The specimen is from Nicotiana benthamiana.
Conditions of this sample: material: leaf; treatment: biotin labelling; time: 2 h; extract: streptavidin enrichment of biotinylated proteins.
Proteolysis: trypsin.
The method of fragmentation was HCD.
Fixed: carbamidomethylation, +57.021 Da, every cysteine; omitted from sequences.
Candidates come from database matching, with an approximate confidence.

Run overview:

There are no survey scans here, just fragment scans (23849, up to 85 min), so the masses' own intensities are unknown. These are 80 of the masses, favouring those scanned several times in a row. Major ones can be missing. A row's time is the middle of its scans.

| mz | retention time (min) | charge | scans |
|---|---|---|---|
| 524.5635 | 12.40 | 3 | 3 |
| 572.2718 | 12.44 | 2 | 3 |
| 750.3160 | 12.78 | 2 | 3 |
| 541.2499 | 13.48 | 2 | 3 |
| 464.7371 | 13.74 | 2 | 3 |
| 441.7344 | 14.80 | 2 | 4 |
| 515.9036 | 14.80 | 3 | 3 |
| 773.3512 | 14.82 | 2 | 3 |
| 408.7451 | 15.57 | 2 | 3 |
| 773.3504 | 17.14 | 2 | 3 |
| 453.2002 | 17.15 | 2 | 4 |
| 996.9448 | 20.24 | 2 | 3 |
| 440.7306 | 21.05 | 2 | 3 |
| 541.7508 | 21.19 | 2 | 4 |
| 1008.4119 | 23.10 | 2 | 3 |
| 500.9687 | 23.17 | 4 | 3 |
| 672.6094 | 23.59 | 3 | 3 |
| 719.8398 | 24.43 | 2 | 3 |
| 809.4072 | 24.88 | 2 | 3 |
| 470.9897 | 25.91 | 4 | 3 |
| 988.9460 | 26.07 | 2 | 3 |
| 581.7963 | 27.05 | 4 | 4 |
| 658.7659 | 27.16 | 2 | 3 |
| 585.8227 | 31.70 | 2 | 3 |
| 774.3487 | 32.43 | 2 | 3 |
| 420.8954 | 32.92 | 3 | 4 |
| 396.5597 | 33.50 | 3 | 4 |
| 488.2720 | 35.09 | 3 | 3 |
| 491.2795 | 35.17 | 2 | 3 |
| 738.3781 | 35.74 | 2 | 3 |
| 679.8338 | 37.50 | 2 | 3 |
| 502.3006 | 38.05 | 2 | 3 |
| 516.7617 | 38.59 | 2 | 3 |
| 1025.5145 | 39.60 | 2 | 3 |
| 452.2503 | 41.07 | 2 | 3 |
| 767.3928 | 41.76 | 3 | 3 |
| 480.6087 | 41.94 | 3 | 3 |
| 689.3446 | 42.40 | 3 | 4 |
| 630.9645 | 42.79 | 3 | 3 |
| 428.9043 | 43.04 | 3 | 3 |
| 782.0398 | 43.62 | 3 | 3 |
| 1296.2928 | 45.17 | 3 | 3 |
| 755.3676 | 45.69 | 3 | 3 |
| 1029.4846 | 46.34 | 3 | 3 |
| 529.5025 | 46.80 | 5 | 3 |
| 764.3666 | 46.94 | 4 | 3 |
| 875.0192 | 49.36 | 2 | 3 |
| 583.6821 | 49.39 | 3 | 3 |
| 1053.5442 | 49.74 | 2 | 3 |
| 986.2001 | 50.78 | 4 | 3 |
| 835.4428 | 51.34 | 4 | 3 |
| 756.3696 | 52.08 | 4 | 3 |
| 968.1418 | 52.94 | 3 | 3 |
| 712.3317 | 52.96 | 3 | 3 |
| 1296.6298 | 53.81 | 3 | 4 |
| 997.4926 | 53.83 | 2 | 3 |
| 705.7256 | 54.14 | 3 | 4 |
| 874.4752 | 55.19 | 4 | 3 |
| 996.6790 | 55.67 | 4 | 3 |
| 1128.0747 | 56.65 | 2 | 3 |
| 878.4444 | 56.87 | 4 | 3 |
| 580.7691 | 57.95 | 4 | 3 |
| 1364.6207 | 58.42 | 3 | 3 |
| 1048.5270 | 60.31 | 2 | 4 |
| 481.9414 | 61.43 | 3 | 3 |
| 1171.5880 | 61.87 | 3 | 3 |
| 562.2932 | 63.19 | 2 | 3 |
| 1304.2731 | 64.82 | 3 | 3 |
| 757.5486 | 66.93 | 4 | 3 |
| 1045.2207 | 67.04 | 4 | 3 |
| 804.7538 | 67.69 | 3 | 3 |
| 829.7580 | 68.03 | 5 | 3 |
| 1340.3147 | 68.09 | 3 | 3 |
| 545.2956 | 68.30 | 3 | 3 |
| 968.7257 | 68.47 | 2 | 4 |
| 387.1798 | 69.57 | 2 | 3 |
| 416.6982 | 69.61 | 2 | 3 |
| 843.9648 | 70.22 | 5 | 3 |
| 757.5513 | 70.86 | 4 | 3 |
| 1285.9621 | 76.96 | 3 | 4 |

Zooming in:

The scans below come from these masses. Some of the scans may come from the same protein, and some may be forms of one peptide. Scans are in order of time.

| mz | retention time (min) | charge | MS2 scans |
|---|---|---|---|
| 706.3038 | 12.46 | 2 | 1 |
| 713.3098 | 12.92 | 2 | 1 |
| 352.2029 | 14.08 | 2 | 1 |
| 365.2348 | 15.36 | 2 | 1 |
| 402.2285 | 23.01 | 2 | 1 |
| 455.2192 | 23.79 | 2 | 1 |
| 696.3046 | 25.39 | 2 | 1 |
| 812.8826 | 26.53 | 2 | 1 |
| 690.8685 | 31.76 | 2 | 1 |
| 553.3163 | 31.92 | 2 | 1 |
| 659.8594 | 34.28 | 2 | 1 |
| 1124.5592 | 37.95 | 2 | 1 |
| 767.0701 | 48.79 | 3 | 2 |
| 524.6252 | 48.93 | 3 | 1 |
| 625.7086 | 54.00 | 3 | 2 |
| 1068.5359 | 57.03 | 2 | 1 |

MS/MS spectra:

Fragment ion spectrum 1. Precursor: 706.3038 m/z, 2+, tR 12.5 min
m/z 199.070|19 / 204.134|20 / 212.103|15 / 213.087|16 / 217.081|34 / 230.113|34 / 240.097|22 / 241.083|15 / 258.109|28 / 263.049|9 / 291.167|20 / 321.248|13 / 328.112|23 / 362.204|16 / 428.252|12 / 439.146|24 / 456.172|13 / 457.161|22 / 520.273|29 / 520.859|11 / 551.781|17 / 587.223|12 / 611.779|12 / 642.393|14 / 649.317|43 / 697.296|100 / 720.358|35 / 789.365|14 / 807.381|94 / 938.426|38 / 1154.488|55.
Proposed peptide: QESEMSAEGTASGK, 99%
From: Guanine nucleotide-binding protein subunit beta-like protein (LOC104227796, A0A1U7WMC0, Nicotiana sylvestris)
Ions assigned:
ion	m/z
y2	204.134
y3	291.167
y4	362.204
y6	520.273
y7	649.317
y8	720.358
y9	807.381
y10	938.426
b2	258.109
b2-H2O	240.097
b2-NH3	241.083
b3-NH3	328.112
b4-H2O	456.172
b4-NH3	457.161
a2	230.113
p-H2O^2	697.296
int. ES-H2O	199.070
int. ES	217.081

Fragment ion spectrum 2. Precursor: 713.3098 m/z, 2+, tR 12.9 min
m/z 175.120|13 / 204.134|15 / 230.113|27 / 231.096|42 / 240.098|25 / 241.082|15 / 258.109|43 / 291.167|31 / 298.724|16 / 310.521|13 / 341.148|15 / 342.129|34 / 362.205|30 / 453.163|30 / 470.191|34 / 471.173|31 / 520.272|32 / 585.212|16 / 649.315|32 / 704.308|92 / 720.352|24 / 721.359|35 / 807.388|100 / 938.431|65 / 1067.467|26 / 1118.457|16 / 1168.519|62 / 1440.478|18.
Proposed peptide: QETEMSAEGTASGK, 99%
From: a variant or close relative of Guanine nucleotide-binding protein subunit beta-like protein (LOC104227796, A0A1U7WMC0, Nicotiana sylvestris)
Ions assigned:
ion	m/z
y2	204.134
y3	291.167
y4	362.205
y6	520.272
y7	649.315
y8	720.352
y9	807.388
y10	938.431
y11	1067.467
y12	1168.519
b2	258.109
b2-H2O	240.098
b2-NH3	241.082
b3-H2O	341.148
b3-NH3	342.129
b4-H2O	470.191
b4-NH3	471.173
a2	230.113
p-H2O^2	704.308
int. ET	231.096

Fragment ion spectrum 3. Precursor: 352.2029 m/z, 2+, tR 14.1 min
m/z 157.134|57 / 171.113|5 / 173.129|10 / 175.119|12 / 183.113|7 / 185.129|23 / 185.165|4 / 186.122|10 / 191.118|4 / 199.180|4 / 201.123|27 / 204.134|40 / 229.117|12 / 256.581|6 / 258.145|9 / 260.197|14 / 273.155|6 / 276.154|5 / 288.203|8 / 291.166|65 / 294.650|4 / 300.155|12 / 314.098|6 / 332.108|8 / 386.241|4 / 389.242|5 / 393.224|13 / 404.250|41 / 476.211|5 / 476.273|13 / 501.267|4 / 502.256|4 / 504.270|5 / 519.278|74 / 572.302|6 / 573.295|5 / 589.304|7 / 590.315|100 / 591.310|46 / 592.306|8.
Proposed peptide: LADLSGK, 98%
From: Phosphoglycerate kinase, chloroplastic (Q42961, Nicotiana tabacum)
Ions assigned:
ion	m/z
y2	204.134
y3	291.166
y4	404.250
y5	519.278
y6	590.315
b2	185.129
b3	300.155
y2-H2O	186.122
y3-H2O	273.155
y4-H2O	386.241
y5-H2O	501.267
y5-NH3	502.256
y6-H2O	572.302
a2	157.134
int. LS-CO	173.129
int. LS-H2O	183.113
int. LS	201.123
int. DL	229.117
int. LSG	258.145

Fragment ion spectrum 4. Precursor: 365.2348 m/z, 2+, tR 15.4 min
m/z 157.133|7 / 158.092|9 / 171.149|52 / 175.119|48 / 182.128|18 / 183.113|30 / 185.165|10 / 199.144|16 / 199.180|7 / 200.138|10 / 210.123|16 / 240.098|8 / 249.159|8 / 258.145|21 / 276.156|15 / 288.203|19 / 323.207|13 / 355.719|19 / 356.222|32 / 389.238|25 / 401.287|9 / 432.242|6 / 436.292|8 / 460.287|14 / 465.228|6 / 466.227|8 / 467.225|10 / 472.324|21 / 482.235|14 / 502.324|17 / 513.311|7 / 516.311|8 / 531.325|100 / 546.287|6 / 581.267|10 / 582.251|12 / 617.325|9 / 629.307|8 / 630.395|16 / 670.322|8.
Proposed peptide: VVATALR, 99%
From: Dihydrolipoamide acetyltransferase component of pyruvate dehydrogenase complex (LOC104235087, A0A1U7X4P1, Nicotiana sylvestris)
Ions assigned:
ion	m/z
y1	175.119
y2	288.203
y4	460.287
y5	531.325
y6	630.395
b2	199.144
y1-NH3	158.092
y5-H2O	513.311
a2	171.149

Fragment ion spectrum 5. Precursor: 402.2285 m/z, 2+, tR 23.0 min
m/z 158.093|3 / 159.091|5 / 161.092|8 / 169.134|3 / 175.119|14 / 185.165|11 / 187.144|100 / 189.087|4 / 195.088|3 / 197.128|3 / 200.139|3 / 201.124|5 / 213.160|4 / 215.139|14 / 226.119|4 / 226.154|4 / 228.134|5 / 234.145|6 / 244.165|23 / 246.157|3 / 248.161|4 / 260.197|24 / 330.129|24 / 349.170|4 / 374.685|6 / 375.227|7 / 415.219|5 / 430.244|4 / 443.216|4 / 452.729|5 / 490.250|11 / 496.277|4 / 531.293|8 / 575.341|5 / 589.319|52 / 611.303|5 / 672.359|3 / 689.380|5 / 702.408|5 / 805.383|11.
Proposed peptide: TIVDDLK, 90%
From: Guanine nucleotide-binding protein subunit beta-like protein (LOC104227796, A0A1U7WMC0, Nicotiana sylvestris)
Ions assigned:
ion	m/z
y2	260.197
y3	375.227
y4	490.250
y5	589.319
y6	702.408
b2	215.139
b2-H2O	197.128
a2	187.144
int. IV-CO	185.165
int. IV	213.160
int. VDD	330.129
int. IVDD	443.216

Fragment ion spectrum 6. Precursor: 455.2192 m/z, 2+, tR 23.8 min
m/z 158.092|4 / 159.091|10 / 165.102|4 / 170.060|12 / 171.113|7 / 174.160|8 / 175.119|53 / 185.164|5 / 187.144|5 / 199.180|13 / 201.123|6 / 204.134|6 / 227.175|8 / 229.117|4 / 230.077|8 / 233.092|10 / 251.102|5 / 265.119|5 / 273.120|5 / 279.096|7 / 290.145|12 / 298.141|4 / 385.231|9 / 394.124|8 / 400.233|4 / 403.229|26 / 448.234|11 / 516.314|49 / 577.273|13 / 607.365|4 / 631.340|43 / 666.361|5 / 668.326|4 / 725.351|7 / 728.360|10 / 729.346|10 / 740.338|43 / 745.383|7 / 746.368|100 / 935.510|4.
Proposed peptide: YDDIVER, 99%
From: ABC-type xenobiotic transporter (LOC104245588, A0A1U7Y5W7, Nicotiana sylvestris)
Ions assigned:
ion	m/z
y1	175.119
y3	403.229
y4	516.314
y5	631.340
y6	746.368
b2	279.096
b3	394.124
y1-NH3	158.092
y6-H2O	728.360
y6-NH3	729.346
a2	251.102
int. DI-CO	201.123
int. DI	229.117

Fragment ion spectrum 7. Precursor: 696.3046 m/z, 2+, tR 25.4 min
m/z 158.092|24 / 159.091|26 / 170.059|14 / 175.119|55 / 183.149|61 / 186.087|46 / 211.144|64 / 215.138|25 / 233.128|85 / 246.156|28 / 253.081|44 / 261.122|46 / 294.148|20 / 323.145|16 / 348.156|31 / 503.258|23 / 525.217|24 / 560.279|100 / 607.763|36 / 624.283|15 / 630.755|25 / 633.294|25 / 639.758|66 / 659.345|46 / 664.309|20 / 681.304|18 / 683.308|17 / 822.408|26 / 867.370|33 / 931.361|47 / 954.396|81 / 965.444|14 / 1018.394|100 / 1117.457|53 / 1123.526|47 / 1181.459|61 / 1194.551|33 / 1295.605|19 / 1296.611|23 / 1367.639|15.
Proposed peptide: LPYSGSFDCAM[+15.9949]K, 99%
From: Mitochondrial dicarboxylate/tricarboxylate transporter DTC-like (LOC104243121, A0A1U7Y3P2, Nicotiana sylvestris)
Ions assigned:
ion	m/z
y2	294.148
y4	525.217
y8	931.361
y9	1018.394
y10	1181.459
y11^2	639.758
b2	211.144
y3-NH3	348.156
y8-CH4SO	867.370
y9-CH4SO	954.396
y10-CH4SO	1117.457
y11-CH4SO^2	607.763
y11-H2O^2	630.755
a2	183.149

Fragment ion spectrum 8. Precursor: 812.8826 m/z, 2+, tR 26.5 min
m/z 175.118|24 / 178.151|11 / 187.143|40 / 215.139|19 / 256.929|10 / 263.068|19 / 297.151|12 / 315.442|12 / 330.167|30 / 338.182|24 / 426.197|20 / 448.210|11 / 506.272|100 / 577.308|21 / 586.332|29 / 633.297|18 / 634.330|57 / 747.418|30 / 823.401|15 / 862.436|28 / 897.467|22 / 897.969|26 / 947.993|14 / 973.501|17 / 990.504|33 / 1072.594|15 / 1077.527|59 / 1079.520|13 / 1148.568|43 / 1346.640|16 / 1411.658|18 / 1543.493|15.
Proposed peptide: TLDM[+15.9949]ASQDLGAPAYR, 99%
From: serine--tRNA ligase (LOC104249443, A0A1U7YZN4, Nicotiana sylvestris)
Ions assigned:
ion	m/z
y1	175.118
y2	338.182
y4	506.272
y5	577.308
y6	634.330
y7	747.418
y8	862.436
y9	990.504
y10	1077.527
y11	1148.568
b2	215.139
b3	330.167
y13-CH4SO	1346.640
a2	187.143
int. DM[+15.9949]	263.068

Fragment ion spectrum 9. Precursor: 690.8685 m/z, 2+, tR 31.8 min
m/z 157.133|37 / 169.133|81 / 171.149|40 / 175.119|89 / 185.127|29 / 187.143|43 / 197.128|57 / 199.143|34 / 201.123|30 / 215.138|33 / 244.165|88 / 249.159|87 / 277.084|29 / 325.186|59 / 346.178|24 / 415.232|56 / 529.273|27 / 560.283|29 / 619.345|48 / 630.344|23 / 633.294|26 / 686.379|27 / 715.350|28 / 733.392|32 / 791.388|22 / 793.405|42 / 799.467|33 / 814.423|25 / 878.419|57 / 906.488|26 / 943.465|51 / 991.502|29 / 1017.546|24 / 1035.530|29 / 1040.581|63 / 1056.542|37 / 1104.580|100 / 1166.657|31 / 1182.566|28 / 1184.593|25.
Proposed peptide: PVQIEVWNPNGK, 90%
Ions assigned:
ion	m/z
y4	415.232
y5	529.273
y6	715.350
y7	814.423
y8	943.465
y9	1056.542
y10	1184.593
b2	197.128
b3	325.186
a2	169.133

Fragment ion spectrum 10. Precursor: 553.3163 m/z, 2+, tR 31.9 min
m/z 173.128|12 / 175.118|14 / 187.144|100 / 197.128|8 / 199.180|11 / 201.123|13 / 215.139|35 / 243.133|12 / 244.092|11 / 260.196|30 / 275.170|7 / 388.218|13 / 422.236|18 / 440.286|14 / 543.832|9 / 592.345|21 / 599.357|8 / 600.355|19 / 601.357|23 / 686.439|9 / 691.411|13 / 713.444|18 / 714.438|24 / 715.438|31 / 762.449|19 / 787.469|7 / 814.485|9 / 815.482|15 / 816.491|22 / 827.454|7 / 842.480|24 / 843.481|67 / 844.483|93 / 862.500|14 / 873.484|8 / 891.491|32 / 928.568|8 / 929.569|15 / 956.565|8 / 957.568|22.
Proposed peptide: TLEAVGIFQK, 99%
From: ER membrane protein complex subunit 1 (LOC104234051, A0A1U7X4Q3, Nicotiana sylvestris)
Ions assigned:
ion	m/z
y2	275.170
y3	422.236
y5	592.345
y6	691.411
y7	762.449
y8	891.491
b2	215.139
y8-H2O	873.484
b2-H2O	197.128
a2	187.144

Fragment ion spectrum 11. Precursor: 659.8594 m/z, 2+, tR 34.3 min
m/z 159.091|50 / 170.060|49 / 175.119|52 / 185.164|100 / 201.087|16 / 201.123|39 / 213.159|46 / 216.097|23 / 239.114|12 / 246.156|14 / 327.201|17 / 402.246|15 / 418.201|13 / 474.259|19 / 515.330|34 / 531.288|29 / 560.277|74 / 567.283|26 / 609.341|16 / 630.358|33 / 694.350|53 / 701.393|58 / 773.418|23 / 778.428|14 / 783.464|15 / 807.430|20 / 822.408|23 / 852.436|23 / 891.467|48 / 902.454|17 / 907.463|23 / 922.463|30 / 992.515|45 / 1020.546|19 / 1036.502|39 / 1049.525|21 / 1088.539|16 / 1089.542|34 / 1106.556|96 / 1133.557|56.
Proposed peptide: VINTW[+3.9949]ADIINR, 90%
From: Photosystem II protein D1 (psbA, Q3C1G3, Nicotiana sylvestris)
Ions assigned:
ion	m/z
y1	175.119
y3	402.246
y4	515.330
y5	630.358
y6	701.393
y7	891.467
y8	992.515
y9	1106.556
b2	213.159
b3	327.201
y9-H2O	1088.539
a2	185.164
int. NT	216.097
immonium W	159.091

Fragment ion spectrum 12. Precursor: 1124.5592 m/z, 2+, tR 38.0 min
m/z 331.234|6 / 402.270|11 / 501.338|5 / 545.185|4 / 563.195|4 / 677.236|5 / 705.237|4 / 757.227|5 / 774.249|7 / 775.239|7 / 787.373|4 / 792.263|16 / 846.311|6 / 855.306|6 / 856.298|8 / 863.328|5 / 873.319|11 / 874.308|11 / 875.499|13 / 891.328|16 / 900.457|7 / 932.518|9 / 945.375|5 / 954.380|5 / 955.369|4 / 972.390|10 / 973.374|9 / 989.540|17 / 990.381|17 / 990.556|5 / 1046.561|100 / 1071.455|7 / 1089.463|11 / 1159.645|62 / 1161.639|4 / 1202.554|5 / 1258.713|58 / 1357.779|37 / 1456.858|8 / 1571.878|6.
Proposed peptide: no peptide assigned

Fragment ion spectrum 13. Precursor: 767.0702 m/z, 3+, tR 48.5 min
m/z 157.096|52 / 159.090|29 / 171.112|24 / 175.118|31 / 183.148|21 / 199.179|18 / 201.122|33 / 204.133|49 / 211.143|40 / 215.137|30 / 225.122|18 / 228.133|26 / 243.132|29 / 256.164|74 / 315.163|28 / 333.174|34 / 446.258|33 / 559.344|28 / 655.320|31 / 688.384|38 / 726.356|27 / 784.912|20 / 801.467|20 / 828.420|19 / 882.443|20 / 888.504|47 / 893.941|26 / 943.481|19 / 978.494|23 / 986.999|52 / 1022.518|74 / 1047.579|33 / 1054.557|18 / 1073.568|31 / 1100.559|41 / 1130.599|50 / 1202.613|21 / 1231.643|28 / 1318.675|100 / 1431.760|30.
Proposed peptide: VGVASVMSHISTGGGASLELLEGK, 99%
From: Phosphoglycerate kinase, chloroplastic (Q42961, Nicotiana tabacum)
Ions assigned:
ion	m/z
y2	204.133
y3	333.174
y4	446.258
y5	559.344
y6	688.384
y7	801.467
y8	888.504
y11	1073.568
y12	1130.599
y13	1231.643
y14	1318.675
y15	1431.760
y16^2	784.912
y17^2	828.420
y18^2	893.941
y19^2	943.481
y20^2	986.999
y21^2	1022.518
y23^2	1100.559
b2	157.096
b3	256.164
y3-H2O	315.163
y20-NH3^2	978.494
int. VA	171.112
int. IS	201.122
int. LE-CO	215.137
int. LE-H2O	225.122
int. GVA	228.133
int. LE	243.132

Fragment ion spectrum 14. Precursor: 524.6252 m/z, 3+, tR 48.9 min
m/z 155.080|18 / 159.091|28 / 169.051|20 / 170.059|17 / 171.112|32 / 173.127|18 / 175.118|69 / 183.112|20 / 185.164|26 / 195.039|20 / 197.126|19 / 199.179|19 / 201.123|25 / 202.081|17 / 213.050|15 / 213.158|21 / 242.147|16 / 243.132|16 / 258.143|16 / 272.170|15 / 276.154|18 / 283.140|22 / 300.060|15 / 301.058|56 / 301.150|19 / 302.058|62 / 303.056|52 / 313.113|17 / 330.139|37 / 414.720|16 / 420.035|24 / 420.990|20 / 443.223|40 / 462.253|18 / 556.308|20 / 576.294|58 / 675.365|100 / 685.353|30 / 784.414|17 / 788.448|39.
Proposed peptide: SNQLIEVLVNSVEK, 99%
From: Uncharacterized protein LOC104249984 (LOC104249984, A0A1U7YL77, Nicotiana sylvestris)
Ions assigned:
ion	m/z
y2	276.154
y4	462.253
y5	576.294
y6	675.365
y7	788.448
b2	202.081
b3	330.139
b4	443.223
b5	556.308
b6	685.353
b7	784.414
y2-H2O	258.143
b3-NH3	313.113
int. VNS-H2O	283.140
int. VNS	301.150

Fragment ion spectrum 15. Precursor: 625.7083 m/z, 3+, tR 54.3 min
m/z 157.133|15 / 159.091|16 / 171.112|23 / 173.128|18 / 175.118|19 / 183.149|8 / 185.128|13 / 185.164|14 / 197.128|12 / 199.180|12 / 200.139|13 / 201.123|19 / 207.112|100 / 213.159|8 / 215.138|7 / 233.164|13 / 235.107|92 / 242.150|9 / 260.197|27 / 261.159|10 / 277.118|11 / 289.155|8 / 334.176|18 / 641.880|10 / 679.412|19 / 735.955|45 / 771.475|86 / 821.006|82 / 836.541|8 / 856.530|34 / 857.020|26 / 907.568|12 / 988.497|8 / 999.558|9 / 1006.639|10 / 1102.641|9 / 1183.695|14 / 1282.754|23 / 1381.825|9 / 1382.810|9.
Proposed peptide: YAVALVRPVSIAFEVIK, 90%
From: Cysteine proteinase 3 (LOC104224819, A0A1U7W460, Nicotiana sylvestris)
Ions assigned:
ion	m/z
y2	260.197
y10	1102.641
y12^2	679.412
y13^2	735.955
y14^2	771.475
y15^2	821.006
y16^2	856.530
b2	235.107
b3	334.176
a2	207.112
int. AL-CO	157.133
int. AV	171.112
int. SI-CO	173.128
int. AL	185.128
int. LV-CO	185.164
int. PV	197.128
int. SI	201.123
int. LV	213.159
int. AVA	242.150
int. FE	277.118

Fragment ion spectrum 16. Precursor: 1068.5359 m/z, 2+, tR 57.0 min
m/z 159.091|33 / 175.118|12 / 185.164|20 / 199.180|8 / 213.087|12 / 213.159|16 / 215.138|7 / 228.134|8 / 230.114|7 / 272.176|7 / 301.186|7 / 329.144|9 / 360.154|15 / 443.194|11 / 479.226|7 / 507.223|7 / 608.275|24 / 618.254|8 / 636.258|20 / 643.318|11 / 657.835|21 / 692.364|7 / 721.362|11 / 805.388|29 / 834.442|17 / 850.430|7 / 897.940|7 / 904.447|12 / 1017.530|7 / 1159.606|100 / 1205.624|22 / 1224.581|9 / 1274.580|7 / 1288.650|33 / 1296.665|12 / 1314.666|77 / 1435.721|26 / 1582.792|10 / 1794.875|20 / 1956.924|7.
Proposed peptide: LVEPDFFEPEVLLGNFDR, 99%
From: NAC domain-containing protein 62 (LOC107778750, A0A1S3YQP7, Nicotiana tabacum)
Ions assigned:
ion	m/z
y1	175.118
y5	608.275
y6	721.362
y7	834.442
y10	1159.606
y11	1288.650
y12	1435.721
y13	1582.792
y15	1794.875
y15^2	897.940
b2	213.159
a2	185.164
int. PD	213.087
int. PDF	360.154
int. PDFF	507.223

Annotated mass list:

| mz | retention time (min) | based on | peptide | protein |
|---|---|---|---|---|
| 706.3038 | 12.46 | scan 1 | QESEMSAEGTASGK | Guanine nucleotide-binding protein subunit beta-like protein (A0A1U7WMC0) |
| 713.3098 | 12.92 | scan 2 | QETEMSAEGTASGK | a variant or close relative of Guanine nucleotide-binding protein subunit beta-like protein (A0A1U7WMC0) |
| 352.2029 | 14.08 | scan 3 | LADLSGK | Phosphoglycerate kinase, chloroplastic (Q42961) |
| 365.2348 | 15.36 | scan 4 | VVATALR | Dihydrolipoamide acetyltransferase component of pyruvate dehydrogenase complex (A0A1U7X4P1) |
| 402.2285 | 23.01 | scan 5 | TIVDDLK | Guanine nucleotide-binding protein subunit beta-like protein (A0A1U7WMC0) |
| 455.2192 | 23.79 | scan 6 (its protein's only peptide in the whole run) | YDDIVER | ABC-type xenobiotic transporter (A0A1U7Y5W7) (rests on one peptide) |
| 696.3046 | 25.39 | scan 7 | LPYSGSFDCAM[+15.9949]K | Mitochondrial dicarboxylate/tricarboxylate transporter DTC-like (A0A1U7Y3P2) |
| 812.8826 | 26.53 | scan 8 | TLDM[+15.9949]ASQDLGAPAYR | serine--tRNA ligase (A0A1U7YZN4) |
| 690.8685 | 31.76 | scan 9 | PVQIEVWNPNGK | - |
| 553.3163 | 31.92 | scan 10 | TLEAVGIFQK | ER membrane protein complex subunit 1 (A0A1U7X4Q3) |
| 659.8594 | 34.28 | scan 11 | VINTW[+3.9949]ADIINR | psbA |
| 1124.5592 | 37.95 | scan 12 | unknown | - |
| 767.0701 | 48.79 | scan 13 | VGVASVMSHISTGGGASLELLEGK | Phosphoglycerate kinase, chloroplastic (Q42961) |
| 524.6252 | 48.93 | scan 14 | SNQLIEVLVNSVEK | Uncharacterized protein LOC104249984 (A0A1U7YL77) |
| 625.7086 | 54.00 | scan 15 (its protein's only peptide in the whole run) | YAVALVRPVSIAFEVIK | Cysteine proteinase 3 (A0A1U7W460) (rests on one peptide) |
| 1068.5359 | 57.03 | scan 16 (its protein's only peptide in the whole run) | LVEPDFFEPEVLLGNFDR | NAC domain-containing protein 62 (A0A1S3YQP7) (rests on one peptide) |

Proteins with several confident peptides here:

- Scans 1, 2 and 5: 3 peptides of Guanine nucleotide-binding protein subunit beta-like protein (LOC104227796, A0A1U7WMC0, Nicotiana sylvestris) or of its close relatives.
- Scans 3 and 13: 2 peptides of Phosphoglycerate kinase, chloroplastic (Q42961, Nicotiana tabacum). These scans cover residues 417-423 and 441-464 of its 481 residues.